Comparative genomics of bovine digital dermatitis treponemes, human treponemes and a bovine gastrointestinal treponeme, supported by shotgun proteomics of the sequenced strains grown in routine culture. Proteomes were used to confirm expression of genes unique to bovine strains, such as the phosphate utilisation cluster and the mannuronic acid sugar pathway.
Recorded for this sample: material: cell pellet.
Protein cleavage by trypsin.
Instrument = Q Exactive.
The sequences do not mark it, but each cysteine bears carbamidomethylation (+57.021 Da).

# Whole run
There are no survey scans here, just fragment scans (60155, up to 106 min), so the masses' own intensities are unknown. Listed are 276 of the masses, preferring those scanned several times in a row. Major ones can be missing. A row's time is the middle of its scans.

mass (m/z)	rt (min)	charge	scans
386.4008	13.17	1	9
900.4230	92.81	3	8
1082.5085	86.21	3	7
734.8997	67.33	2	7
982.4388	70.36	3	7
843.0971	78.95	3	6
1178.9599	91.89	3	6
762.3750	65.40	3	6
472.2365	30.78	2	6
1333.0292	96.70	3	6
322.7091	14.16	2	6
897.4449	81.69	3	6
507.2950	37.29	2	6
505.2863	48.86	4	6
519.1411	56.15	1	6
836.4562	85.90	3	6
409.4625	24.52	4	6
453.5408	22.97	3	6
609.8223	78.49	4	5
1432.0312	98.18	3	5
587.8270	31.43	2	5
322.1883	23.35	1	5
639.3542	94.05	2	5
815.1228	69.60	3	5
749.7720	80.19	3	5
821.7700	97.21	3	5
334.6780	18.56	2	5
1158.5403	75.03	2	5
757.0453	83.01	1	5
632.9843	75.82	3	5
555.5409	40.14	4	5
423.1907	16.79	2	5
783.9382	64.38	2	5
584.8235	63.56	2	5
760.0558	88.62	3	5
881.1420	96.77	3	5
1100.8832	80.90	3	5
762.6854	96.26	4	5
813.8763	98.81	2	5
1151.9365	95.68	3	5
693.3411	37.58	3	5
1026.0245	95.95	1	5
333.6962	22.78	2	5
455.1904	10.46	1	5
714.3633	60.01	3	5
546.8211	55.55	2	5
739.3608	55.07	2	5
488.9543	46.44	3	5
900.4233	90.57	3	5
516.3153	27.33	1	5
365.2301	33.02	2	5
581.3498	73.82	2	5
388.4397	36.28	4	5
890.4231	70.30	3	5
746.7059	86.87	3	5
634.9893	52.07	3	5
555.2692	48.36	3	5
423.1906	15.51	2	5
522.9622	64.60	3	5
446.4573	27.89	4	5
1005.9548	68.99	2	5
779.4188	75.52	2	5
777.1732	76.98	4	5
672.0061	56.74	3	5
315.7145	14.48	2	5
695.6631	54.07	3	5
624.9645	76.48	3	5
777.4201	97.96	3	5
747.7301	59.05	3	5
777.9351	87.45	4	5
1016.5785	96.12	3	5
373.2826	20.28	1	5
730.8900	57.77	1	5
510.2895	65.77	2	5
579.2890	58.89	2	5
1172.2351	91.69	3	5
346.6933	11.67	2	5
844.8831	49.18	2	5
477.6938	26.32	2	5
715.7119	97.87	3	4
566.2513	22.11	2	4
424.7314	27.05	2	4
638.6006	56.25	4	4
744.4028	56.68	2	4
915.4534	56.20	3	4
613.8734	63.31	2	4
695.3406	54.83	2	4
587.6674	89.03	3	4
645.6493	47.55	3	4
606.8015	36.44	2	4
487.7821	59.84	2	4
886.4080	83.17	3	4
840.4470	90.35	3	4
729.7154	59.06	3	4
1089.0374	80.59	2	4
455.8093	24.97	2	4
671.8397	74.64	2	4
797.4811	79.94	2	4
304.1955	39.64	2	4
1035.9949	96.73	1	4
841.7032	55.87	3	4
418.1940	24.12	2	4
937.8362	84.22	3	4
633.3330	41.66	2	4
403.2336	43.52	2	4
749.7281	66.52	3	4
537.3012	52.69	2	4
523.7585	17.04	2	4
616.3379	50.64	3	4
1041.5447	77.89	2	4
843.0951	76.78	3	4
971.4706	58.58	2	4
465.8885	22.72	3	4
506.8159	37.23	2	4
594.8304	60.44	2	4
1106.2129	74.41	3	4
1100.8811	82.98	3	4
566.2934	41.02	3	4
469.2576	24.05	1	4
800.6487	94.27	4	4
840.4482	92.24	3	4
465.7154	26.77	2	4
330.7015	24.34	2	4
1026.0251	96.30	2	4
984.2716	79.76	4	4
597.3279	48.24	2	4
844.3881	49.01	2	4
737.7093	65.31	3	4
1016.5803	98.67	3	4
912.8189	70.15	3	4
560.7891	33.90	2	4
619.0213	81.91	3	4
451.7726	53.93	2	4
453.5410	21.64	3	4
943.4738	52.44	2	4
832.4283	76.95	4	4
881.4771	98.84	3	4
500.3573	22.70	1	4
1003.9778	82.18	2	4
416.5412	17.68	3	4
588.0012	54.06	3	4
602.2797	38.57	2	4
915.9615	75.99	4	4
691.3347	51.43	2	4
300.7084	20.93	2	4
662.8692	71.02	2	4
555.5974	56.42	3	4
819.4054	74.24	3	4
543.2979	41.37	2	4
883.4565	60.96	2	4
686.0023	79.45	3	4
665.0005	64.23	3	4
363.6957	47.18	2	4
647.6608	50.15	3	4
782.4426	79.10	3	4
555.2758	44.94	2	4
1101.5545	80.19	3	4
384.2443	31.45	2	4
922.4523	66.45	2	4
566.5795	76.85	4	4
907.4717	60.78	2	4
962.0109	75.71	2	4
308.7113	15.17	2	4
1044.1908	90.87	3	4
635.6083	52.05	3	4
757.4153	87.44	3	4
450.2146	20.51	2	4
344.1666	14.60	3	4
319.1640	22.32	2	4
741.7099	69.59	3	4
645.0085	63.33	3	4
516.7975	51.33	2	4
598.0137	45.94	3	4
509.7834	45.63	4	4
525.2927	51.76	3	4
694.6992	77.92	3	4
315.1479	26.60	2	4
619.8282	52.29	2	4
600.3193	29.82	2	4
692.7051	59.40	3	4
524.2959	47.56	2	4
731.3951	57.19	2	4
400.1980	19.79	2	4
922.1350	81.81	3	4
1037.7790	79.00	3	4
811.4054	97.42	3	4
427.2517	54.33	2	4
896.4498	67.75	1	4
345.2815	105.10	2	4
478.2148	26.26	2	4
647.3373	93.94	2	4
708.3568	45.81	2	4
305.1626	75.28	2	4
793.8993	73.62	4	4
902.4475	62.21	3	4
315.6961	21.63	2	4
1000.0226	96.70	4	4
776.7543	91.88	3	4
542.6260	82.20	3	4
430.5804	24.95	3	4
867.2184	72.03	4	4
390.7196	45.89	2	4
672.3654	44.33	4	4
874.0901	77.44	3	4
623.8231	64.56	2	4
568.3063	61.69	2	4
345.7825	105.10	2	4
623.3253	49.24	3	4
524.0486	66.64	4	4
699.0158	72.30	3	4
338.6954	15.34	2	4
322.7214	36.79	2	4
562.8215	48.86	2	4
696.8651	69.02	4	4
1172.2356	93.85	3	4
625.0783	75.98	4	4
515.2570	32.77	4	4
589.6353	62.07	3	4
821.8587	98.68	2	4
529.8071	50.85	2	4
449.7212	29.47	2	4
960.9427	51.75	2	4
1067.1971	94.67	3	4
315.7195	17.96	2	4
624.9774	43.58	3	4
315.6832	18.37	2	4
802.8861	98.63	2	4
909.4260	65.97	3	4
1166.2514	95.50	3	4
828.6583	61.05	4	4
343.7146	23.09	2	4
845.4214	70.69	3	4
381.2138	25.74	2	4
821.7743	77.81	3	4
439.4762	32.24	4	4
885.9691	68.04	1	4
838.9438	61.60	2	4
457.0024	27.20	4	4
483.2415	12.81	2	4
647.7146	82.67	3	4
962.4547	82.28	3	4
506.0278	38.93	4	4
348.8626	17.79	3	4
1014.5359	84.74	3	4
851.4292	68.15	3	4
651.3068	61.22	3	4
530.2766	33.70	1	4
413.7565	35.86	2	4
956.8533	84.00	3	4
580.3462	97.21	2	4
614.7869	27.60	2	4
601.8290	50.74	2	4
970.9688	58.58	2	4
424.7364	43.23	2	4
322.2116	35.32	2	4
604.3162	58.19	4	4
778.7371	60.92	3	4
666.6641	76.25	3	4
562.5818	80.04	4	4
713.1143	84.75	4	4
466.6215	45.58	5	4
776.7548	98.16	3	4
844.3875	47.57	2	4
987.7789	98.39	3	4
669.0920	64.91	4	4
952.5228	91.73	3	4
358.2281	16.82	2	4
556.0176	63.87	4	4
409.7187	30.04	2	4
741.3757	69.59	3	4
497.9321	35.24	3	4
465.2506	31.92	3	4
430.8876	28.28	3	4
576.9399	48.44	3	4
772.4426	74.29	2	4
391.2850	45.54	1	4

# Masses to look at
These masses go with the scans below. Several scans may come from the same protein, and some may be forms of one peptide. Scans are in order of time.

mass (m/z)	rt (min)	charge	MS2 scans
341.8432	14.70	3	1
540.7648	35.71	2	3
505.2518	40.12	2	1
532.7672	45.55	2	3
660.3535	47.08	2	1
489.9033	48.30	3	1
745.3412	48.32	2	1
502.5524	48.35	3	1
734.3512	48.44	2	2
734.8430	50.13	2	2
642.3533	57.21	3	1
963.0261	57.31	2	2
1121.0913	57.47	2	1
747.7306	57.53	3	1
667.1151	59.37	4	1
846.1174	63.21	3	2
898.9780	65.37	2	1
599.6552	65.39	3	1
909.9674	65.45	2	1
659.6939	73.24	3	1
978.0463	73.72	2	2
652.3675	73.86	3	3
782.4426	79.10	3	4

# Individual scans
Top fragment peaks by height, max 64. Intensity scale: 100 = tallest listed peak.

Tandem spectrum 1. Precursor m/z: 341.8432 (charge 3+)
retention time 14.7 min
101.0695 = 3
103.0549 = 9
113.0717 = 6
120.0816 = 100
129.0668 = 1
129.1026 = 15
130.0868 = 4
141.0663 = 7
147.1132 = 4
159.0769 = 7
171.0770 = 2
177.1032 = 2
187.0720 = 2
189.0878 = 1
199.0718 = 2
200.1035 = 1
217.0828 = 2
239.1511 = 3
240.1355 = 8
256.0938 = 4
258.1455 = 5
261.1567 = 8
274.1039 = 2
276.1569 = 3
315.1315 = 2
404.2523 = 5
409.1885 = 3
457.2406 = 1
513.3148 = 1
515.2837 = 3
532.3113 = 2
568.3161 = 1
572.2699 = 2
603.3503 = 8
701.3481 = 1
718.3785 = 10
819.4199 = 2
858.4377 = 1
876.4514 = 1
Marked peaks: [(120.0816, "imm(F)"), (129.1026, "y1-H2O"), (130.0868, "y1-NH3"), (141.0663, "int GT-H2O"), (147.1132, "y1"), (159.0769, "int GT"), (177.1032, "a2"), (187.0720, "int DA"), (189.0878, "int TD-CO"), (199.0718, "int TD-H2O"), (200.1035, "int AQ"), (217.0828, "int TD"), (256.0938, "int GTD-H2O"), (258.1455, "y2-H2O"), (274.1039, "int GTD"), (276.1569, "y2"), (315.1315, "int DAQ"), (404.2523, "y3"), (457.2406, "int AQKE"), (515.2837, "y4-NH3"), (532.3113, "y4"), (603.3503, "y5"), (701.3481, "y6-NH3"), (718.3785, "y6"), (819.4199, "y7"), (858.4377, "y8-H2O"), (876.4514, "y8")]
Proposed peptides:
- FGTDAQKEK | almost certain

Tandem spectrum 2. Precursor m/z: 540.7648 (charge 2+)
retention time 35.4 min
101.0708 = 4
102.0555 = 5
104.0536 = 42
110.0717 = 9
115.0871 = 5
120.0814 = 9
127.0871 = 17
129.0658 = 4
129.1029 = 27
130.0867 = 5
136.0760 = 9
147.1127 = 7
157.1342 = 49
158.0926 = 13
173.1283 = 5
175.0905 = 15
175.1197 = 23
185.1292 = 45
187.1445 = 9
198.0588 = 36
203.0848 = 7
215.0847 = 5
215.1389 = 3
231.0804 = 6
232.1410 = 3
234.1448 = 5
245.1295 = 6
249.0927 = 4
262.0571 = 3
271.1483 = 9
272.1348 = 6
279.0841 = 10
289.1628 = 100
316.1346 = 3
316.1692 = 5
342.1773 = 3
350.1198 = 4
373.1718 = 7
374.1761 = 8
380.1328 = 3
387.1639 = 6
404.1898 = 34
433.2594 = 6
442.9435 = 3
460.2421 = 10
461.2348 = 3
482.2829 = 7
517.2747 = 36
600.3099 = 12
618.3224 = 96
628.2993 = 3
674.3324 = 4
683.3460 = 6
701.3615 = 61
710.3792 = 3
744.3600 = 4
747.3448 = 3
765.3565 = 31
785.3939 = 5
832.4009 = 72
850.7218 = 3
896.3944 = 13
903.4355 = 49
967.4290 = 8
Marked peaks: [(104.0536, "imm(M)"), (157.1342, "a2"), (158.0926, "y1-NH3"), (175.0905, "int AM-CO"), (175.1197, "y1"), (185.1292, "b2"), (187.1445, "int TL-CO"), (203.0848, "int AM"), (215.1389, "int TL"), (231.0804, "int M(ox)T-H2O"), (232.1410, "y2"), (249.0927, "int M(ox)T"), (272.1348, "y3-NH3"), (279.0841, "int MM(ox)"), (289.1628, "y3"), (316.1692, "b3"), (350.1198, "int AMM(ox)"), (374.1761, "y7-H2O 2+"), (380.1328, "int MM(ox)T"), (387.1639, "y4-NH3"), (404.1898, "y4"), (517.2747, "y5"), (600.3099, "y6-H2O"), (618.3224, "y6"), (701.3615, "y7-CH4SO"), (747.3448, "y7-H2O"), (765.3565, "y7"), (785.3939, "b8-CH4SO"), (832.4009, "y8-CH4SO"), (896.3944, "y8"), (903.4355, "y9-CH4SO"), (967.4290, "y9")]
Proposed peptides:
- IAMM(ox)TLDGGR | almost certain

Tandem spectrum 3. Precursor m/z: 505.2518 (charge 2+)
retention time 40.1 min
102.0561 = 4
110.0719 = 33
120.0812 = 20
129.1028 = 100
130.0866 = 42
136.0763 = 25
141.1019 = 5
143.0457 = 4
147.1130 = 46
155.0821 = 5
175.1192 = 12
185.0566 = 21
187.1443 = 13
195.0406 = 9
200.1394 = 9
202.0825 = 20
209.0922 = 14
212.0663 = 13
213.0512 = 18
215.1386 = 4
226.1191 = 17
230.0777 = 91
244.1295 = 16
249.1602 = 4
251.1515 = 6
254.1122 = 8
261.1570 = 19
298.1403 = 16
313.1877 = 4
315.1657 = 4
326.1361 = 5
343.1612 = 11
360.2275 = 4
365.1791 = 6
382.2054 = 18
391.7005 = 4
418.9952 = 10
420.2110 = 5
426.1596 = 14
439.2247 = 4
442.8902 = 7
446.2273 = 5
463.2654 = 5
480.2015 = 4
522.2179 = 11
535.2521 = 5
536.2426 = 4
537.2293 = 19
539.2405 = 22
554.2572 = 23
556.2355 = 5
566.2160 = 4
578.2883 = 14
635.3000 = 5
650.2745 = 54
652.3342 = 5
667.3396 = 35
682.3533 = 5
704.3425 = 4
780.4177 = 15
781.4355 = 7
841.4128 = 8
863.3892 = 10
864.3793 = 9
Marked peaks: [(129.1028, "y1-H2O"), (130.0866, "y1-NH3"), (147.1130, "y1"), (202.0825, "a2"), (212.0663, "b2-H2O"), (213.0512, "b2-NH3"), (230.0777, "b2"), (244.1295, "y2-NH3"), (261.1570, "y2"), (315.1657, "a3"), (326.1361, "b3-NH3"), (343.1612, "b3"), (360.2275, "y3"), (382.2054, "y7-NH3 2+"), (439.2247, "b4-NH3"), (480.2015, "y4-NH3"), (536.2426, "y5-H2O"), (537.2293, "y5-NH3"), (554.2572, "y5"), (650.2745, "b6"), (667.3396, "y6"), (780.4177, "y7"), (863.3892, "b8")]
Proposed peptides:
- DNLLGDVNK + a sodium ion in place of a proton (+21.982 Da) (site open) | highly likely

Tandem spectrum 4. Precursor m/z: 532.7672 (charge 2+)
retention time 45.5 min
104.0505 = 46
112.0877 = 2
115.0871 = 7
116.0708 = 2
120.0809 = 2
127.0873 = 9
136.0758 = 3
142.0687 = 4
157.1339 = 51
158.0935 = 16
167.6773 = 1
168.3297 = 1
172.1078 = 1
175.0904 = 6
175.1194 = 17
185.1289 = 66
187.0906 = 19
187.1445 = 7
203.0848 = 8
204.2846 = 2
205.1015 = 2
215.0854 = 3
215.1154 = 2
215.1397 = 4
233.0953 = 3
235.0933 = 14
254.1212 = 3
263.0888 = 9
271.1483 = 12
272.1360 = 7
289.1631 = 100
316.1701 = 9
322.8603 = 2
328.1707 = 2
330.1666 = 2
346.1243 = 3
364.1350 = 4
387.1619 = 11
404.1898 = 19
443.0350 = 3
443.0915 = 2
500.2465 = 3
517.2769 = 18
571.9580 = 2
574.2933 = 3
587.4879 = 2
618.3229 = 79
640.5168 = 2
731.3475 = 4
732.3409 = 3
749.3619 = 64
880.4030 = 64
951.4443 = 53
Against scan 2, this peptide measures about 16.00 Da lighter. The peaks in common include that scan's b2, b3, y1, y3, y4, y5 and y6. Moved by the same mass: scan 2's y7 to 749.3619, y8 to 880.4030, y9 to 951.4443.
Marked peaks: [(112.0877, "imm(R-NH3)"), (157.1339, "a2"), (158.0935, "y1-NH3"), (175.0904, "int AM-CO"), (175.1194, "y1"), (185.1289, "b2"), (187.1445, "int TL-CO"), (203.0848, "int AM"), (205.1015, "int MT-CO"), (215.0854, "int MT-H2O"), (215.1154, "y2-NH3"), (215.1397, "int TL"), (233.0953, "int MT"), (235.0933, "int MM-CO"), (263.0888, "int MM"), (272.1360, "y3-NH3"), (289.1631, "y3"), (316.1701, "b3"), (330.1666, "int TLD"), (346.1243, "int MMT-H2O"), (364.1350, "int MMT"), (387.1619, "y4-NH3"), (404.1898, "y4"), (500.2465, "y5-NH3"), (517.2769, "y5"), (618.3229, "y6"), (731.3475, "y7-H2O"), (732.3409, "y7-NH3"), (749.3619, "y7"), (880.4030, "y8"), (951.4443, "y9")]
Proposed peptides:
- IAMMTLDGGR | almost certain

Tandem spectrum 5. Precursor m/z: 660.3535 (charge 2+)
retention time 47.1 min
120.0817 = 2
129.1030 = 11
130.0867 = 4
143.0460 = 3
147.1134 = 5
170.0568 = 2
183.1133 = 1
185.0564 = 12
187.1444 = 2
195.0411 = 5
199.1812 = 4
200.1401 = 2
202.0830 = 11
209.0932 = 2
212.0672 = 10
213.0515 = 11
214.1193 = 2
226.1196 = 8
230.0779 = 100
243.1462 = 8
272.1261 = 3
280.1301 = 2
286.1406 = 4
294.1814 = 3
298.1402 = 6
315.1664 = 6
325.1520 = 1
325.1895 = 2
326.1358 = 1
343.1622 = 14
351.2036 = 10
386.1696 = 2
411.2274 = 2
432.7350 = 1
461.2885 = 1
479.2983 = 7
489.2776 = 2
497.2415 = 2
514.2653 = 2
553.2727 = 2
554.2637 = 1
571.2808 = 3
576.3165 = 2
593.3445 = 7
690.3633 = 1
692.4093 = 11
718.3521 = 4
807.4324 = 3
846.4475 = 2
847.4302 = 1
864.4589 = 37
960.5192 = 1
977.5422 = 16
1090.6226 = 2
Compared with scan 3, this peptide measures about 310.20 Da heavier. The peaks in common include that scan's b2, b3 and y1. Moved by the same mass: that scan's y5 to 864.4589 (y8 here), y6 to 977.5422 (y9 here), y7 to 1090.6226 (y10 here).
Marked peaks: [(120.0817, "imm(F)"), (129.1030, "y1-H2O"), (130.0867, "y1-NH3"), (147.1134, "y1"), (202.0830, "a2"), (212.0672, "b2-H2O"), (213.0515, "b2-NH3"), (214.1193, "int VN"), (230.0779, "b2"), (243.1462, "int NK"), (272.1261, "int GDV"), (286.1406, "int LGD"), (294.1814, "y2"), (315.1664, "a3"), (325.1520, "b3-H2O"), (326.1358, "b3-NH3"), (343.1622, "b3"), (351.2036, "y3"), (386.1696, "int GDVN"), (432.7350, "y8 2+"), (461.2885, "y4-H2O"), (479.2983, "y4"), (489.2776, "y9 2+"), (576.3165, "y5-NH3"), (593.3445, "y5"), (692.4093, "y6"), (807.4324, "y7"), (846.4475, "y8-H2O"), (847.4302, "y8-NH3"), (864.4589, "y8"), (960.5192, "y9-NH3"), (977.5422, "y9"), (1090.6226, "y10")]
Proposed peptides:
- DNLLGDVNKGFK | almost certain

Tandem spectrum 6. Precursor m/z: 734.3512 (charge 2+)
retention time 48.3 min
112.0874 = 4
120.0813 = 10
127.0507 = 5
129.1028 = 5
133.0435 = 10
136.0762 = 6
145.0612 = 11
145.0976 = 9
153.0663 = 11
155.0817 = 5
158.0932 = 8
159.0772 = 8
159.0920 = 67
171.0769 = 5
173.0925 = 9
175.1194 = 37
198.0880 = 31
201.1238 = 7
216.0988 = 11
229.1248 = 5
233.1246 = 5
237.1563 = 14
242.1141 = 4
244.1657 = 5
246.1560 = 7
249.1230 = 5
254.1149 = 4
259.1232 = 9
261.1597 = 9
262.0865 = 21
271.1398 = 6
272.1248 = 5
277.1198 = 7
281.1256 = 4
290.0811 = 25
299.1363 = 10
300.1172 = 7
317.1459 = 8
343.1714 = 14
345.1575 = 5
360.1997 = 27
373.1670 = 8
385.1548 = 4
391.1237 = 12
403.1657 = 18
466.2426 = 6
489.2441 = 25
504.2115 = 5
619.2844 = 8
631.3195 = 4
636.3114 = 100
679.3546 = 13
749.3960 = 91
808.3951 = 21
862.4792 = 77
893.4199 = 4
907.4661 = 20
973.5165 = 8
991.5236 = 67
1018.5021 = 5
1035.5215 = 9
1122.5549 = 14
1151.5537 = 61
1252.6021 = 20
Marked peaks: [(112.0874, "imm(R-NH3)"), (120.0813, "imm(F)"), (127.0507, "b2-H2O"), (133.0435, "imm(C(cam))"), (145.0612, "b2"), (145.0976, "int AT-CO"), (155.0817, "int AT-H2O"), (158.0932, "y1-NH3"), (159.0772, "int SA"), (173.0925, "int AT"), (175.1194, "y1"), (198.0880, "b3-H2O"), (216.0988, "b3"), (246.1560, "y2"), (249.1230, "int FE-CO"), (261.1597, "int IF"), (262.0865, "int TC"), (277.1198, "int FE"), (290.0811, "int CE"), (299.1363, "b4-H2O"), (317.1459, "b4"), (343.1714, "y3-NH3"), (360.1997, "y3"), (385.1548, "int CEL-H2O"), (403.1657, "int CEL"), (489.2441, "y4"), (504.2115, "int TCEL"), (619.2844, "y5-NH3"), (636.3114, "y5"), (749.3960, "y6"), (862.4792, "y7"), (973.5165, "y8-H2O"), (991.5236, "y8"), (1151.5537, "y9"), (1252.6021, "y10")]
Proposed peptides:
- GSATCELIFENAR | almost certain

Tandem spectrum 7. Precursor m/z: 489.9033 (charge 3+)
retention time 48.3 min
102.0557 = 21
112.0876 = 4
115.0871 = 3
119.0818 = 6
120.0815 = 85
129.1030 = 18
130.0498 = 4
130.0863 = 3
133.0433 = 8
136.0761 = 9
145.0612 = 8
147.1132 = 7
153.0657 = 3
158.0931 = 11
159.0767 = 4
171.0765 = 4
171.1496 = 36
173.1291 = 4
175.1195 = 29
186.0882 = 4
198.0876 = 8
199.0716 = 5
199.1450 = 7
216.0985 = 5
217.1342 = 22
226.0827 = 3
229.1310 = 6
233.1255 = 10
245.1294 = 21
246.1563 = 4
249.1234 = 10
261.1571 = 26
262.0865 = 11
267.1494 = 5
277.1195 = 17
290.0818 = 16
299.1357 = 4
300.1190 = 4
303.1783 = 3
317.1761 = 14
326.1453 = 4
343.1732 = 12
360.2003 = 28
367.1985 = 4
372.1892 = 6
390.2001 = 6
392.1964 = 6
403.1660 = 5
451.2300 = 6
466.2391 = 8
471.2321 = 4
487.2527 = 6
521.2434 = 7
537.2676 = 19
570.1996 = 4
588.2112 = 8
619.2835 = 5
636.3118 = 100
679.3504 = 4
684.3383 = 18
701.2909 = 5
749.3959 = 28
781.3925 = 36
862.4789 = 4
The same neutral mass as scan 6, in a different charge state and at about the same time. Recurring here: scan 6's b2, b3, y1, y2, y3, y5, y6 and y7.
Marked peaks: [(102.0557, "imm(E)"), (112.0876, "imm(R-NH3)"), (120.0815, "imm(F)"), (133.0433, "imm(C(cam))"), (145.0612, "b2"), (158.0931, "y1-NH3"), (159.0767, "int SA"), (175.1195, "y1"), (186.0882, "int NA"), (198.0876, "b3-H2O"), (216.0985, "b3"), (229.1310, "y2-NH3"), (246.1563, "y2"), (249.1234, "int FE-CO"), (262.0865, "int TC"), (277.1195, "int FE"), (290.0818, "int CE"), (299.1357, "b4-H2O"), (343.1732, "y3-NH3"), (360.2003, "y3"), (403.1660, "int CEL"), (471.2321, "y4-H2O"), (588.2112, "b6-H2O"), (619.2835, "y5-NH3"), (636.3118, "y5"), (701.2909, "b7-H2O"), (749.3959, "y6"), (862.4789, "y7")]
Proposed peptides:
- GSATCELIFENAR | almost certain
Further peaks fit a co-eluting peptide: VVPFFENK (2+), giving y1 147.1132, b2 199.1450, y2 261.1571, y3 390.2001, y4 537.2676, y5 684.3383, y6 781.3925

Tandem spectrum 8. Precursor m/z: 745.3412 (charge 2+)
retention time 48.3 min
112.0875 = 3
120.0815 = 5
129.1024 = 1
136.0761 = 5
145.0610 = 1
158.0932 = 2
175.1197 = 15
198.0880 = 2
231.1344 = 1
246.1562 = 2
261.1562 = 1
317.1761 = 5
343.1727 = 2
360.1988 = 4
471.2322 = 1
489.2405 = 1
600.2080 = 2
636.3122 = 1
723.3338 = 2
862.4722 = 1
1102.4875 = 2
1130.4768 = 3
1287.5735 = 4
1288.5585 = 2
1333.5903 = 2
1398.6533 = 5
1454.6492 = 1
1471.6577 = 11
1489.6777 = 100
Against scan 7, the neutral mass is about 21.98 Da heavier. Recurring here: that scan's b2, y1, y2, y3, y5 and y7.
Marked peaks: [(112.0875, "imm(R-NH3)"), (120.0815, "imm(F)"), (145.0610, "b2"), (158.0932, "y1-NH3"), (175.1197, "y1"), (198.0880, "b3-H2O"), (246.1562, "y2"), (343.1727, "y3-NH3"), (360.1988, "y3"), (471.2322, "y4-H2O"), (489.2405, "y4"), (636.3122, "y5"), (862.4722, "y7"), (1102.4875, "a10"), (1130.4768, "b10"), (1489.6777, "precursor")]
Proposed peptides:
- GSATCELIFENAR plus a sodium ion in place of a proton (+21.982 Da), site not determined | highly likely

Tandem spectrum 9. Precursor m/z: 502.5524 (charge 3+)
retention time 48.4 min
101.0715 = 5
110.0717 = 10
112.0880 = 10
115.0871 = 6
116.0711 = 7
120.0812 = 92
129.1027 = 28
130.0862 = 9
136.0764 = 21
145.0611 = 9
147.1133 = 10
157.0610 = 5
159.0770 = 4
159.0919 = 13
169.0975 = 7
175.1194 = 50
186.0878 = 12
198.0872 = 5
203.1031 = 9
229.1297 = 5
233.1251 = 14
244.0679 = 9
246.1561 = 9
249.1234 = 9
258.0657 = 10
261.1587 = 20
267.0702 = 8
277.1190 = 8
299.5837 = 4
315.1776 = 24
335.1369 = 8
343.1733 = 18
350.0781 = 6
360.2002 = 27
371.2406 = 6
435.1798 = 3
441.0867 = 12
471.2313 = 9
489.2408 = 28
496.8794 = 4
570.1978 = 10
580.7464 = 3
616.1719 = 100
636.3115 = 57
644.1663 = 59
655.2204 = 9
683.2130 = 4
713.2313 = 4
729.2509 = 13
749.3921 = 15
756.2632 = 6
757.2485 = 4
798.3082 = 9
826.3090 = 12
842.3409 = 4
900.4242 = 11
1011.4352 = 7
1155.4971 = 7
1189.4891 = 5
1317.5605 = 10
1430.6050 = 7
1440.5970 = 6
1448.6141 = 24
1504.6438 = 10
Against scan 7, the neutral mass is about 37.95 Da heavier. Recurring here: that scan's b2, y1, y2, y3, y5 and y6.
Marked peaks: [(112.0880, "imm(R-NH3)"), (120.0812, "imm(F)"), (145.0611, "b2"), (159.0770, "int SA"), (175.1194, "y1"), (186.0878, "int NA"), (198.0872, "b3-H2O"), (229.1297, "y2-NH3"), (246.1561, "y2"), (249.1234, "int FE-CO"), (261.1587, "int IF"), (277.1190, "int FE"), (343.1733, "y3-NH3"), (360.2002, "y3"), (471.2313, "y4-H2O"), (489.2408, "y4"), (496.8794, "precursor-NH3 3+"), (616.1719, "a6"), (636.3115, "y5"), (644.1663, "b6"), (729.2509, "a7"), (749.3921, "y6"), (757.2485, "b7"), (1189.4891, "y9"), (1430.6050, "y12-H2O"), (1448.6141, "y12")]
Proposed peptides:
- GSATCELIFENAR + a calcium ion in place of two protons (+37.947 Da) (site open) | highly likely

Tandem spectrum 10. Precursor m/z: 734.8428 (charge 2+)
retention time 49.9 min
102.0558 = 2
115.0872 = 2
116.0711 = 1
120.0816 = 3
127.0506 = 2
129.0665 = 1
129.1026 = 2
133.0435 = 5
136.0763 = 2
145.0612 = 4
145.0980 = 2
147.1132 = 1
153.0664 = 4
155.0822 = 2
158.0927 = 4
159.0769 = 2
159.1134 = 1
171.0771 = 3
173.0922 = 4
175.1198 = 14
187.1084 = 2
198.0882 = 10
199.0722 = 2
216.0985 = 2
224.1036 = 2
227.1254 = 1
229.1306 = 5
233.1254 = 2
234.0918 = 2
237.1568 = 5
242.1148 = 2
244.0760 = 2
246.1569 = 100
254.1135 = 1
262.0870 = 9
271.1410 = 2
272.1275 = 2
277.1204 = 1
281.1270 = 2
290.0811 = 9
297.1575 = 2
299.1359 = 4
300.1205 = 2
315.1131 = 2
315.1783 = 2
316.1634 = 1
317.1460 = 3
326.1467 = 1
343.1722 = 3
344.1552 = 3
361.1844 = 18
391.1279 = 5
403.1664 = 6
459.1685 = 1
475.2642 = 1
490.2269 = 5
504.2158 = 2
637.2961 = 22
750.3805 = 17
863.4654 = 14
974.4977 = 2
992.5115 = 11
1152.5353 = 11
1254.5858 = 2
Relative to scan 7, this peptide measures about 0.98 Da heavier. The peaks in common include that scan's b2, b3, y1 and y2. Moved by the same mass: that scan's y3 to 361.1844, y5 to 637.2961, y6 to 750.3805, y7 to 863.4654.
Marked peaks: [(102.0558, "imm(E)"), (120.0816, "imm(F)"), (127.0506, "b2-H2O"), (133.0435, "imm(C(cam))"), (145.0612, "b2"), (145.0980, "int AT-CO"), (155.0822, "int AT-H2O"), (158.0927, "y1-NH3"), (159.0769, "int SA"), (173.0922, "int AT"), (175.1198, "y1"), (198.0882, "b3-H2O"), (216.0985, "b3"), (229.1306, "y2-NH3"), (234.0918, "int TC-CO"), (244.0760, "int TC-H2O"), (246.1569, "y2"), (262.0870, "int TC"), (277.1204, "int FE"), (290.0811, "int CE"), (299.1359, "b4-H2O"), (317.1460, "b4"), (343.1722, "y3-H2O"), (344.1552, "y3-NH3"), (361.1844, "y3"), (391.1279, "int TCE"), (403.1664, "int CEL"), (459.1685, "b5-H2O"), (490.2269, "y4"), (504.2158, "int TCEL"), (637.2961, "y5"), (750.3805, "y6"), (863.4654, "y7"), (974.4977, "y8-H2O"), (992.5115, "y8"), (1152.5353, "y9")]
Proposed peptides:
- GSATCELIFEN(deam)AR | almost certain

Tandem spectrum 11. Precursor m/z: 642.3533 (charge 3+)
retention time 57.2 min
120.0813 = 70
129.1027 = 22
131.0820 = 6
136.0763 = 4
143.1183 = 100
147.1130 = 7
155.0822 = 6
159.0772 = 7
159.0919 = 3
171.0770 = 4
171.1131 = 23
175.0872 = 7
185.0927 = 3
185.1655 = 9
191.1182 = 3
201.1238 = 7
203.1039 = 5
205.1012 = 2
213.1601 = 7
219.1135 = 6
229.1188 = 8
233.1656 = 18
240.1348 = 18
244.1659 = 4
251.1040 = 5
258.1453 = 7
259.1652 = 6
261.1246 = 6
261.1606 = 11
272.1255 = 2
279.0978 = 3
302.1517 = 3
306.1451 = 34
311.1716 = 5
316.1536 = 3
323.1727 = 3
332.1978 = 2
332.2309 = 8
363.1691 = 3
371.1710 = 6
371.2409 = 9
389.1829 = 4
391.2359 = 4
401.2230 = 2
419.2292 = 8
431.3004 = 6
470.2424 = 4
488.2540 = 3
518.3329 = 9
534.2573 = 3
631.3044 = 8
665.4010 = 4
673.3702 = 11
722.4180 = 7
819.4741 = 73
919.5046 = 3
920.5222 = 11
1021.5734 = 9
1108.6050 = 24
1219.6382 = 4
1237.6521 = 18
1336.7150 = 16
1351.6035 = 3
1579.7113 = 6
Marked peaks: [(120.0813, "imm(F)"), (129.1027, "y1-H2O"), (131.0820, "int SA-CO"), (143.1183, "a2"), (147.1130, "y1"), (155.0822, "int PG"), (159.0772, "int SA"), (171.1131, "b2"), (185.0927, "int TT-H2O"), (185.1655, "int IV-CO"), (191.1182, "int AF-CO"), (201.1238, "int IS"), (203.1039, "int TT"), (213.1601, "int IV"), (219.1135, "int AF"), (229.1188, "int VE"), (233.1656, "int FI-CO"), (240.1348, "b3-H2O"), (258.1453, "b3"), (261.1606, "int FI"), (302.1517, "int PGF"), (306.1451, "int SAF"), (311.1716, "b4-H2O"), (316.1536, "int VES"), (332.1978, "int AFI"), (332.2309, "y3"), (389.1829, "int PGFS"), (419.2292, "int ISAF"), (431.3004, "y4"), (488.2540, "int PGFSV"), (518.3329, "y5"), (665.4010, "y6"), (722.4180, "y7"), (819.4741, "y8"), (920.5222, "y9"), (1021.5734, "y10"), (1108.6050, "y11"), (1219.6382, "y12-H2O"), (1237.6521, "y12"), (1336.7150, "y13")]
Proposed peptides:
- GISAFIVESTTPGFSVGKK | almost certain

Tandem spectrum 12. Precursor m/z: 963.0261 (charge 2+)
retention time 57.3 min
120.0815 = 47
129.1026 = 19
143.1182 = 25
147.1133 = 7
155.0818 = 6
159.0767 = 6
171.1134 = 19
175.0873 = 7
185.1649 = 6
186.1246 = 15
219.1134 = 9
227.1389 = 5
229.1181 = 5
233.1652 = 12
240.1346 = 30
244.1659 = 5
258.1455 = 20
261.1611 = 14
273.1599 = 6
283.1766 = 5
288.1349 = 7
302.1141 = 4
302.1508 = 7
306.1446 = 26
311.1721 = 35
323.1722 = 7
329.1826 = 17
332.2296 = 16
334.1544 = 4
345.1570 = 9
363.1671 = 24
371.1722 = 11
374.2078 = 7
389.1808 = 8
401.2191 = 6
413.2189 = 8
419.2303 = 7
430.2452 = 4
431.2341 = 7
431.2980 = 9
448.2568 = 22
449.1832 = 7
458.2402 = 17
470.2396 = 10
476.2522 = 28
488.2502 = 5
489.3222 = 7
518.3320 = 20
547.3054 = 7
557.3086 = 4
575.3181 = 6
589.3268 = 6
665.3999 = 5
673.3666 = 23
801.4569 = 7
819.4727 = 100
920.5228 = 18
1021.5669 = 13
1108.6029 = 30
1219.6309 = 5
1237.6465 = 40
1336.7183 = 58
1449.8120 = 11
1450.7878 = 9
The same neutral mass as scan 11, in a different charge state and at about the same time. Recurring here: that scan's y5, y6, y8, y9, y10, y11, y12 and y13.
Marked peaks: [(120.0815, "imm(F)"), (129.1026, "y1-H2O"), (143.1182, "a2"), (147.1133, "y1"), (155.0818, "int PG"), (159.0767, "int SA"), (171.1134, "b2"), (186.1246, "int GK"), (219.1134, "int AF"), (229.1181, "int VE"), (233.1652, "int FI-CO"), (240.1346, "b3-H2O"), (258.1455, "b3"), (261.1611, "int FI"), (288.1349, "int SAF-H2O"), (302.1508, "int PGF"), (306.1446, "int SAF"), (311.1721, "b4-H2O"), (329.1826, "b4"), (332.2296, "y3"), (389.1808, "int PGFS"), (419.2303, "int ISAF"), (431.2980, "y4"), (448.2568, "a5"), (458.2402, "b5-H2O"), (476.2522, "b5"), (488.2502, "int PGFSV"), (518.3320, "y5"), (665.3999, "y6"), (801.4569, "y8-H2O"), (819.4727, "y8"), (920.5228, "y9"), (1021.5669, "y10"), (1108.6029, "y11"), (1219.6309, "y12-H2O"), (1237.6465, "y12"), (1336.7183, "y13"), (1449.8120, "y14")]
Proposed peptides:
- GISAFIVESTTPGFSVGKK | almost certain

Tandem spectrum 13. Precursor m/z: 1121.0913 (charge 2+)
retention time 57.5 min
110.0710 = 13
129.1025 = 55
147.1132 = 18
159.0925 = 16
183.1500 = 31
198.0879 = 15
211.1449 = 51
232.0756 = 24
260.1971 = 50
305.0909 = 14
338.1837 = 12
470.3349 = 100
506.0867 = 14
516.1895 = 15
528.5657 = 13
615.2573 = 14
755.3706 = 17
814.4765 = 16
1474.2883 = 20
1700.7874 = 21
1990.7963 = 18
Marked peaks: [(110.0710, "imm(H)"), (129.1025, "y1-H2O"), (147.1132, "y1"), (159.0925, "imm(W)"), (183.1500, "int PI-CO"), (211.1449, "int PI"), (232.0756, "b2"), (260.1971, "y2"), (305.0909, "int CGS"), (470.3349, "y4"), (516.1895, "b6-H2O"), (615.2573, "b7-H2O"), (814.4765, "y7")]
Proposed peptides:
- ACGSTGVVVSAHTSLGTWPILK | about even

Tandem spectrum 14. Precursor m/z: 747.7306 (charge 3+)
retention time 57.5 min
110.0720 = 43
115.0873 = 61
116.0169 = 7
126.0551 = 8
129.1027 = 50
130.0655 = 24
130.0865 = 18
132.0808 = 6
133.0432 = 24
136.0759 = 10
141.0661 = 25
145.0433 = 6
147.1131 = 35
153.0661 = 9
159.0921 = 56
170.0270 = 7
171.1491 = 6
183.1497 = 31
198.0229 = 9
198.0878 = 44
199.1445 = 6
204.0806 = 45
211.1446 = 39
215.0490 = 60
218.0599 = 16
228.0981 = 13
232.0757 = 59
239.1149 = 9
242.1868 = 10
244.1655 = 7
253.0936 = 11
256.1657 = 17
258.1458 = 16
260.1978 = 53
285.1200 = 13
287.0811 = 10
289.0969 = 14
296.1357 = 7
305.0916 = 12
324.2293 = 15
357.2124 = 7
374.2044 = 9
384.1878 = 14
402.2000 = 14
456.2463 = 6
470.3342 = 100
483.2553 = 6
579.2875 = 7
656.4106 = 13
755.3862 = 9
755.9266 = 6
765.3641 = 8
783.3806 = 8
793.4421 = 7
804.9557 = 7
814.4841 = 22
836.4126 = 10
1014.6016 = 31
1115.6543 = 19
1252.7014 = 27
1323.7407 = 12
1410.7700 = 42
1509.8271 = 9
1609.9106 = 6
Marked peaks: [(110.0720, "imm(H)"), (129.1027, "y1-H2O"), (130.0865, "y1-NH3"), (133.0432, "imm(C(cam))"), (147.1131, "y1"), (159.0921, "imm(W)"), (171.1491, "int VV-CO"), (183.1497, "int PI-CO"), (199.1445, "int VV"), (204.0806, "a2"), (211.1446, "int PI"), (218.0599, "int CG"), (232.0757, "b2"), (239.1149, "int HT"), (242.1868, "y2-H2O"), (256.1657, "int GVV"), (258.1458, "int TGV"), (260.1978, "y2"), (287.0811, "int CGS-H2O"), (289.0969, "b3"), (296.1357, "int SAH"), (305.0916, "int CGS"), (324.2293, "int PIL"), (357.2124, "int TGVV"), (470.3342, "y4"), (656.4106, "y5"), (804.9557, "y15 2+"), (814.4841, "y7"), (1014.6016, "y9"), (1115.6543, "y10"), (1252.7014, "y11"), (1323.7407, "y12"), (1410.7700, "y13"), (1509.8271, "y14")]
Proposed peptides:
- ACGSTGVVVSAHTSLGTWPILK | almost certain

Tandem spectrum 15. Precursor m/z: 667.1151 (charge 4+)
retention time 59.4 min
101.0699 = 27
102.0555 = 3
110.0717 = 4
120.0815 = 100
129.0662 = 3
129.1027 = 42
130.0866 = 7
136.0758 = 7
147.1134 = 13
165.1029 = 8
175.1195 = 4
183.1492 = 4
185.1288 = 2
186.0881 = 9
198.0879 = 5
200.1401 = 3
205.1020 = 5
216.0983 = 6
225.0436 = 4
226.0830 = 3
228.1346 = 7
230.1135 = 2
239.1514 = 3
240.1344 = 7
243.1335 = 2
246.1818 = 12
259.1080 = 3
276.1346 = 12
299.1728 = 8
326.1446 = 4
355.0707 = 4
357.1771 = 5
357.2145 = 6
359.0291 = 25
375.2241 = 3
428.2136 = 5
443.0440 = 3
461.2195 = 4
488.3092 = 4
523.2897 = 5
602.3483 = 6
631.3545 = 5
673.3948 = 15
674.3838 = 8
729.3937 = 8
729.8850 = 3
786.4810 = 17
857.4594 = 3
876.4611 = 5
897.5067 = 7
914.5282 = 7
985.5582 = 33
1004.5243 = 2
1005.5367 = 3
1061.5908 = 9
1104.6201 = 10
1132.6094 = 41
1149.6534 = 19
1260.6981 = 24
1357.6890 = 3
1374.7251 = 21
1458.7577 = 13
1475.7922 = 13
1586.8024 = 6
Marked peaks: [(101.0699, "imm(Q)"), (102.0555, "imm(E)"), (120.0815, "imm(F)"), (129.1027, "y1-H2O"), (130.0866, "y1-NH3"), (147.1134, "y1"), (185.1288, "int LA"), (186.0881, "int AN"), (198.0879, "int NT-H2O"), (200.1401, "int NL-CO"), (216.0983, "int NT"), (228.1346, "int NL"), (230.1135, "int TQ"), (239.1514, "b2-H2O"), (240.1344, "b2-NH3"), (243.1335, "int LE"), (246.1818, "y2"), (276.1346, "int QF"), (299.1728, "int LAN"), (357.1771, "int NLE"), (357.2145, "y3-H2O"), (375.2241, "y3"), (428.2136, "int ANLE"), (488.3092, "y4"), (602.3483, "y5"), (673.3948, "y6"), (729.3937, "b13-H2O 2+"), (729.8850, "b13-NH3 2+"), (786.4810, "y7"), (897.5067, "b8-NH3"), (914.5282, "b8"), (985.5582, "b9"), (1061.5908, "y9"), (1132.6094, "b10"), (1260.6981, "b11"), (1357.6890, "b12-NH3"), (1374.7251, "b12"), (1458.7577, "b13-NH3"), (1475.7922, "b13"), (1586.8024, "b14-NH3")]
Proposed peptides:
- KQFGRPISAFQNTQFQLANLEVK as its M+1 isotope | almost certain

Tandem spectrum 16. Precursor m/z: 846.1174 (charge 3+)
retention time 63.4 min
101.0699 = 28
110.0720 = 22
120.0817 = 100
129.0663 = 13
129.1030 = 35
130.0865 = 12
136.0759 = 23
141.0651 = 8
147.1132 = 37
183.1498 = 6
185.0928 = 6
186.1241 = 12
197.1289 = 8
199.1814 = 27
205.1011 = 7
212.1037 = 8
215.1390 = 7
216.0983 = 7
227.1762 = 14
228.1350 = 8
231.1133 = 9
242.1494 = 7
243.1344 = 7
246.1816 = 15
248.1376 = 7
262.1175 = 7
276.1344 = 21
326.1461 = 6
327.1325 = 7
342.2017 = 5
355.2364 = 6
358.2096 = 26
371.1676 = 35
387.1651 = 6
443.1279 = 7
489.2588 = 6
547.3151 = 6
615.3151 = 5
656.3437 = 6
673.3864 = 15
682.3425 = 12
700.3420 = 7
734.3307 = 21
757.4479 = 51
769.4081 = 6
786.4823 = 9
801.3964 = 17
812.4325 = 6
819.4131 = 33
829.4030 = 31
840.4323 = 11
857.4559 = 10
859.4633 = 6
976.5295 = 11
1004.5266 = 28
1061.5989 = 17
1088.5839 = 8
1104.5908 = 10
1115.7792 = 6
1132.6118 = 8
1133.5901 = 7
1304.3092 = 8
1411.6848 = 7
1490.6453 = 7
Marked peaks: [(101.0699, "a1"), (120.0817, "imm(F)"), (129.1030, "y1-H2O"), (130.0865, "y1-NH3"), (147.1132, "y1"), (246.1816, "y2"), (248.1376, "a2"), (276.1344, "b2"), (342.2017, "int LEV"), (489.2588, "b4"), (615.3151, "b11-NH3 2+"), (673.3864, "y6"), (769.4081, "b7-NH3"), (786.4823, "y7"), (840.4323, "y14 2+"), (857.4559, "b8"), (1004.5266, "b9"), (1061.5989, "y9"), (1104.5908, "a10"), (1132.6118, "b10")]
Proposed peptides:
- QFGRPISAFQNTQFQLANLEVK | highly likely

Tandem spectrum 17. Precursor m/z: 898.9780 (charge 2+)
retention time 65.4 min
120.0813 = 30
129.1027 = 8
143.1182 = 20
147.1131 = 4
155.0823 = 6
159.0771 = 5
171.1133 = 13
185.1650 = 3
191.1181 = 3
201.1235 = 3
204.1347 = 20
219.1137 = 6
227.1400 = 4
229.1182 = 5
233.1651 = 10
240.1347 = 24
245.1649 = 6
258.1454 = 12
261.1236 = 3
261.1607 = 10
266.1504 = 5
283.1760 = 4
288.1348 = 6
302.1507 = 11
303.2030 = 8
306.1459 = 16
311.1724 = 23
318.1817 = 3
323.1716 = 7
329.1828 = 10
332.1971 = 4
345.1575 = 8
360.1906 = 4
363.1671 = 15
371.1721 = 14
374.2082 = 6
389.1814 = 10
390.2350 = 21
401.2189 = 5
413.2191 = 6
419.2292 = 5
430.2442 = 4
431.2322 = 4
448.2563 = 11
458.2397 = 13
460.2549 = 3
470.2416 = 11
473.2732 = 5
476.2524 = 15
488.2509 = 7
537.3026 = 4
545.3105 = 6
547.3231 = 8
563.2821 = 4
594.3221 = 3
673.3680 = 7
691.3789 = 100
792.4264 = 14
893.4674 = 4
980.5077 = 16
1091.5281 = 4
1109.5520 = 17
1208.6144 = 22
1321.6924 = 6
Against scan 12, the neutral mass is about 128.10 Da lighter. Shared peaks include scan 12's b2, b3, b4, b5 and y1. Moved by the same mass: scan 12's y3 to 204.1347 (y2 here), y4 to 303.2030 (y3 here), y5 to 390.2350 (y4 here), y6 to 537.3026 (y5 here), y8 to 691.3789 (y7 here).
Marked peaks: [(120.0813, "imm(F)"), (129.1027, "y1-H2O"), (143.1182, "a2"), (147.1131, "y1"), (155.0823, "int PG"), (159.0771, "int SA"), (171.1133, "b2"), (191.1181, "int AF-CO"), (201.1235, "int IS"), (204.1347, "y2"), (219.1137, "int AF"), (229.1182, "int VE"), (233.1651, "int FI-CO"), (240.1347, "b3-H2O"), (258.1454, "b3"), (261.1607, "int FI"), (288.1348, "int SAF-H2O"), (302.1507, "int PGF"), (303.2030, "y3"), (306.1459, "int SAF"), (311.1724, "b4-H2O"), (329.1828, "b4"), (332.1971, "int AFI"), (389.1814, "int PGFS"), (390.2350, "y4"), (419.2292, "int ISAF"), (448.2563, "a5"), (458.2397, "b5-H2O"), (476.2524, "b5"), (488.2509, "int PGFSV"), (537.3026, "y5"), (594.3221, "y6"), (673.3680, "y7-H2O"), (691.3789, "y7"), (792.4264, "y8"), (893.4674, "y9"), (980.5077, "y10"), (1109.5520, "y11"), (1208.6144, "y12"), (1321.6924, "y13")]
Proposed peptides:
- GISAFIVESTTPGFSVGK | almost certain

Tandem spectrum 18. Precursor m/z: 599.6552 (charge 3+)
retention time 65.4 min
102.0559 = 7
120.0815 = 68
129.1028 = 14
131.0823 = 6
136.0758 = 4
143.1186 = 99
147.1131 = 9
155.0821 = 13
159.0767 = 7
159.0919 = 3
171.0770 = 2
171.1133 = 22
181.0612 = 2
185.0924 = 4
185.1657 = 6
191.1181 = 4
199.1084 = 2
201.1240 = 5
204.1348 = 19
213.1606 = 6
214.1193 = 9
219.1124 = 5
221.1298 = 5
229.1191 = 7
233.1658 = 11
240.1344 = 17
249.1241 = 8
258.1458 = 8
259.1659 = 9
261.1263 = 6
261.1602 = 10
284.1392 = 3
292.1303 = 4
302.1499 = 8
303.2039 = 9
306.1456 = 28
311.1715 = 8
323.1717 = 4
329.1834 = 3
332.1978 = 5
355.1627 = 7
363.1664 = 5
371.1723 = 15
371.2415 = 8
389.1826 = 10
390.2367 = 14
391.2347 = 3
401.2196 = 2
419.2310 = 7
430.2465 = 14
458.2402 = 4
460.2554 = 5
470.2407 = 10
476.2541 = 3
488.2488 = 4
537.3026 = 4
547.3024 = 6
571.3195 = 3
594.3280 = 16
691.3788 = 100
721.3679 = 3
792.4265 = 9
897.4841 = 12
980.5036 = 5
The same neutral mass as scan 17, in a different charge state and at about the same time. The peaks in common include that scan's y2, y3, y4, y5, y6, y7, y8 and y10.
Marked peaks: [(102.0559, "imm(E)"), (120.0815, "imm(F)"), (129.1028, "y1-H2O"), (131.0823, "int SA-CO"), (143.1186, "a2"), (147.1131, "y1"), (155.0821, "int PG"), (159.0767, "int SA"), (171.1133, "b2"), (185.1657, "int IV-CO"), (191.1181, "int AF-CO"), (199.1084, "int TP"), (201.1240, "int IS"), (204.1348, "y2"), (213.1606, "int IV"), (219.1124, "int AF"), (229.1191, "int VE"), (233.1658, "int FI-CO"), (240.1344, "b3-H2O"), (258.1458, "b3"), (261.1602, "int FI"), (292.1303, "int GFS"), (302.1499, "int PGF"), (303.2039, "y3"), (306.1456, "int SAF"), (311.1715, "b4-H2O"), (329.1834, "b4"), (332.1978, "int AFI"), (389.1826, "int PGFS"), (390.2367, "y4"), (419.2310, "int ISAF"), (458.2402, "b5-H2O"), (476.2541, "b5"), (488.2488, "int PGFSV"), (537.3026, "y5"), (571.3195, "b6-H2O"), (594.3280, "y6"), (691.3788, "y7"), (792.4265, "y8"), (980.5036, "y10")]
Proposed peptides:
- GISAFIVESTTPGFSVGK | almost certain

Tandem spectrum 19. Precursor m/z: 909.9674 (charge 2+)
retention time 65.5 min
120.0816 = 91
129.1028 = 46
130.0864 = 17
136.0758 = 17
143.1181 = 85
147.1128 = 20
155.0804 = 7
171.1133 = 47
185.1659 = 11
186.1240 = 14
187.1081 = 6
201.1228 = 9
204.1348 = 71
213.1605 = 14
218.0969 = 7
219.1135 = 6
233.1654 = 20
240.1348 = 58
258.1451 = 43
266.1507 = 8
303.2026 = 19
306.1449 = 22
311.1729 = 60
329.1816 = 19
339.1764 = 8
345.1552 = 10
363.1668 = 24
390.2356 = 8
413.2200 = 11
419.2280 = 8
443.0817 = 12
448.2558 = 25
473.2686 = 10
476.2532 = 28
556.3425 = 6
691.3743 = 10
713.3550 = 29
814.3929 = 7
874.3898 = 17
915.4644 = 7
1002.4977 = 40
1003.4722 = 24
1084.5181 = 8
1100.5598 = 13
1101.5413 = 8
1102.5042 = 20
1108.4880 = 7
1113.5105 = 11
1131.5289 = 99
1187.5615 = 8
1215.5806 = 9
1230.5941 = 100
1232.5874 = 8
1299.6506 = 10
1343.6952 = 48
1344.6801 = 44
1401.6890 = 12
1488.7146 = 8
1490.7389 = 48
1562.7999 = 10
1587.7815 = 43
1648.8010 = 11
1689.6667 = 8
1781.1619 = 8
Marked peaks: no assignments
Proposed peptides: unidentified

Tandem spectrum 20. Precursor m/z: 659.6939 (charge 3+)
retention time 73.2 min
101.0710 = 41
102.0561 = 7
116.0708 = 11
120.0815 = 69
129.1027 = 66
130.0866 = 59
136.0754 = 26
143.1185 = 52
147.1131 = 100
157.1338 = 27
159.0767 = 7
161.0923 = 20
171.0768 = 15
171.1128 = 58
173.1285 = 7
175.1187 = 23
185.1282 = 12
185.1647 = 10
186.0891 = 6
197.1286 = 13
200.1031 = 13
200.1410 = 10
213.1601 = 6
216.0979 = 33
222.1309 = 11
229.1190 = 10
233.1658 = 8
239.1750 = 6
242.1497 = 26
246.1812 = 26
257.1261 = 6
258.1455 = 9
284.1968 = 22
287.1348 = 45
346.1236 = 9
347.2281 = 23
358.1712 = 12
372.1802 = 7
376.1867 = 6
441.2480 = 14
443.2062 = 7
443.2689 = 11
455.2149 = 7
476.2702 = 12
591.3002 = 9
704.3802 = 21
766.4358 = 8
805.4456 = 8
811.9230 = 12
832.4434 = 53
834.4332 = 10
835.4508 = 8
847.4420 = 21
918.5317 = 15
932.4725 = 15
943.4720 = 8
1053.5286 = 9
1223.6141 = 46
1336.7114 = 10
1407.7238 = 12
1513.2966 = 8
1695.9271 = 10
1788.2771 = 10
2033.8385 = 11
Marked peaks: no assignments
Proposed peptides: unidentified

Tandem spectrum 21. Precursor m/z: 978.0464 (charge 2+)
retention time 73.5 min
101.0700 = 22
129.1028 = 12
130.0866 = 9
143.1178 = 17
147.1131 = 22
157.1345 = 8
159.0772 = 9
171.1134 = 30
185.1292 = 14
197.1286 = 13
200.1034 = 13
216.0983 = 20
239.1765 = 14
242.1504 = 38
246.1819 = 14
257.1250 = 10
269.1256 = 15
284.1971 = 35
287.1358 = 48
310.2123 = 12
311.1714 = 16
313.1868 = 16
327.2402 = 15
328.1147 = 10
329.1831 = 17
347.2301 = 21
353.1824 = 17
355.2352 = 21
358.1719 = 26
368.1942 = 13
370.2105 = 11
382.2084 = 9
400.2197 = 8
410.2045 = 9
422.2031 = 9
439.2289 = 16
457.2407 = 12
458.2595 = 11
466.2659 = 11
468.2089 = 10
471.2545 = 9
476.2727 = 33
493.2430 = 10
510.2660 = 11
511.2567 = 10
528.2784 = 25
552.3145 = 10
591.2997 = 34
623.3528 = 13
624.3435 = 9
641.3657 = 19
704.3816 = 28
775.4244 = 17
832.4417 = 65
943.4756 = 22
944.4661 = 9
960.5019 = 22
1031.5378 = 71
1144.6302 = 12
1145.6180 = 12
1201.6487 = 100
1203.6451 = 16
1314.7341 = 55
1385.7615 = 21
Marked peaks: [(101.0700, "imm(Q)"), (129.1028, "y1-H2O"), (130.0866, "y1-NH3"), (143.1178, "a2"), (147.1131, "y1"), (157.1345, "int IA-CO"), (159.0772, "int AS"), (171.1134, "b2"), (185.1292, "int IA"), (200.1034, "int QA"), (216.0983, "int SQ"), (242.1504, "int GIA"), (246.1819, "y2"), (257.1250, "int AQG"), (269.1256, "int ASQ-H2O"), (284.1971, "b3"), (287.1358, "int ASQ"), (313.1868, "int QAL"), (327.2402, "a4"), (329.1831, "int GIAS"), (347.2301, "y3"), (355.2352, "b4"), (358.1719, "int ASQA"), (370.2105, "int QALG"), (400.2197, "int IASQ"), (458.2595, "y4-H2O"), (476.2727, "y4"), (552.3145, "b6-H2O"), (591.2997, "y5"), (623.3528, "b7-H2O"), (624.3435, "b7-NH3"), (641.3657, "b7"), (704.3816, "y6"), (775.4244, "y7"), (832.4417, "y8"), (943.4756, "y9-NH3"), (960.5019, "y9"), (1031.5378, "y10"), (1144.6302, "y11"), (1201.6487, "y12"), (1314.7341, "y13"), (1385.7615, "y14")]
Proposed peptides:
- IGIASQALGLAQGALDETVK | almost certain

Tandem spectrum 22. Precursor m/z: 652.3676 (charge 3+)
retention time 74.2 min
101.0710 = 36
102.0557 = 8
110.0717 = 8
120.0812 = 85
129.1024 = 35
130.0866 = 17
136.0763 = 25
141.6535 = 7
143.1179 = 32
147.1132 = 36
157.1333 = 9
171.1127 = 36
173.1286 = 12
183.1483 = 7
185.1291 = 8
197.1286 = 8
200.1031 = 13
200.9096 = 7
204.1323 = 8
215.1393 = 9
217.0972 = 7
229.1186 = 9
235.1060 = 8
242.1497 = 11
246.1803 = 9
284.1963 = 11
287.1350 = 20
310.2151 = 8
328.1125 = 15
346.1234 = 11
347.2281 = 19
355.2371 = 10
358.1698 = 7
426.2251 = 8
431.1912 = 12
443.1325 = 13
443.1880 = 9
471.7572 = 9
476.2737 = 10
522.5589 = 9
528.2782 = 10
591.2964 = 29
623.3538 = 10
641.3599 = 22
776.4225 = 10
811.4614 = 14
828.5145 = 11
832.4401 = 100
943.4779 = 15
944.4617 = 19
Same neutral mass as scan 21, at another charge. The peaks in common include scan 21's b4, b7, y1, y2, y3, y4, y5 and y8.
Marked peaks: [(101.0710, "imm(Q)"), (102.0557, "imm(E)"), (129.1024, "y1-H2O"), (130.0866, "y1-NH3"), (143.1179, "a2"), (147.1132, "y1"), (157.1333, "int IA-CO"), (171.1127, "b2"), (185.1291, "int IA"), (200.1031, "int QA"), (229.1186, "int LD"), (242.1497, "int GIA"), (246.1803, "y2"), (284.1963, "b3"), (287.1350, "int ASQ"), (328.1125, "int DET-H2O"), (346.1234, "int DET"), (347.2281, "y3"), (355.2371, "b4"), (358.1698, "int ASQA"), (476.2737, "y4"), (591.2964, "y5"), (623.3538, "b7-H2O"), (641.3599, "b7"), (811.4614, "b9"), (832.4401, "y8"), (943.4779, "y9-NH3")]
Proposed peptides:
- IGIASQALGLAQGALDETVK | almost certain

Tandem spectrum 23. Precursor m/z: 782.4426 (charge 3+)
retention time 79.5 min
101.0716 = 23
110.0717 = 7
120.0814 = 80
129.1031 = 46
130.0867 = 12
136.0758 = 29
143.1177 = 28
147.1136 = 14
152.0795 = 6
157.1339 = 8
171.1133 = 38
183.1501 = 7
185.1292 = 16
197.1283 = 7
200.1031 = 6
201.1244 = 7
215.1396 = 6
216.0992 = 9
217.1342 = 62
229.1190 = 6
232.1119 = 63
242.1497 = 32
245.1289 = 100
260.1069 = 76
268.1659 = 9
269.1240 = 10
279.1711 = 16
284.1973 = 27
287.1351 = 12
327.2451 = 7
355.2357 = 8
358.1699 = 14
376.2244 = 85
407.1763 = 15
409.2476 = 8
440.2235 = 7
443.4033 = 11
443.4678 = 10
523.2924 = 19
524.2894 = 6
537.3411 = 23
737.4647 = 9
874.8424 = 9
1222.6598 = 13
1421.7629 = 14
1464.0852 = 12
Relative to scan 22, the neutral mass is about 390.22 Da heavier. Shared peaks include scan 22's b2, b3, b4 and y1. Moved by the same mass: scan 22's y3 to 737.4647 (y6 here), y8 to 1222.6598 (y11 here).
Marked peaks: [(101.0716, "imm(Q)"), (129.1031, "y1-H2O"), (130.0867, "y1-NH3"), (136.0758, "imm(Y)"), (143.1177, "a2"), (147.1136, "y1"), (171.1133, "b2"), (242.1497, "int GIA"), (269.1240, "int ASQ-H2O"), (284.1973, "b3"), (287.1351, "int ASQ"), (355.2357, "b4"), (409.2476, "y3"), (537.3411, "y4"), (737.4647, "y6"), (1222.6598, "y11"), (1421.7629, "y13")]
Proposed peptides:
- IGIASQALGLAQGALDETVKYVK | highly likely

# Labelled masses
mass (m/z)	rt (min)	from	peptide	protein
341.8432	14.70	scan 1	FGTDAQKEK	bcd
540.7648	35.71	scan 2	IAMM(ox)TLDGGR	bcd
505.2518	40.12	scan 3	DNLLGDVNK, carrying a sodium ion in place of a proton (+21.982 Da) at an undetermined site	bcd
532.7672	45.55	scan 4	IAMMTLDGGR	bcd
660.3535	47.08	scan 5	DNLLGDVNKGFK	bcd
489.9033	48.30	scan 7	GSATCELIFENAR	bcd
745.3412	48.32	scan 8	GSATCELIFENAR plus a sodium ion in place of a proton (+21.982 Da), site not determined	bcd
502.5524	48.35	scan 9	GSATCELIFENAR, carrying a calcium ion in place of two protons (+37.947 Da) at an undetermined site	bcd
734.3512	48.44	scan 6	GSATCELIFENAR	bcd
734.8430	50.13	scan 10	GSATCELIFEN(deam)AR	bcd
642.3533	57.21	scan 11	GISAFIVESTTPGFSVGKK	bcd
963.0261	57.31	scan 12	GISAFIVESTTPGFSVGKK	bcd
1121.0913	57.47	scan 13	ACGSTGVVVSAHTSLGTWPILK (uncertain)	bcd, if the peptide is right
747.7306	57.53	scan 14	ACGSTGVVVSAHTSLGTWPILK	bcd
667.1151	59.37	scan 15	KQFGRPISAFQNTQFQLANLEVK as its M+1 isotope	bcd
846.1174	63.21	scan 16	QFGRPISAFQNTQFQLANLEVK	bcd
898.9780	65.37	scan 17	GISAFIVESTTPGFSVGK	bcd
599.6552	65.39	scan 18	GISAFIVESTTPGFSVGK	bcd
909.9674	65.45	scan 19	unassigned	-
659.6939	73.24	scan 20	unassigned	-
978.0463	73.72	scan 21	IGIASQALGLAQGALDETVK	bcd
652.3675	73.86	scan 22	IGIASQALGLAQGALDETVK	bcd
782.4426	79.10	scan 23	IGIASQALGLAQGALDETVKYVK	bcd

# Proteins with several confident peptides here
- Scans 1, 2, 3, 4, 5, 6, 7, 8, 9, 10, 11, 12, 14, 15, 16, 17, 18, 21, 22 and 23: 12 peptides of Cyclohex-1-ene-1-carbonyl-CoA dehydrogenase (bcd, A0A0B7GY05, Treponema phagedenis). These scans cover residues 79-109, 182-200, 208-220, 224-268 and 271-293 of its 381 residues. Scan 13 may belong here too.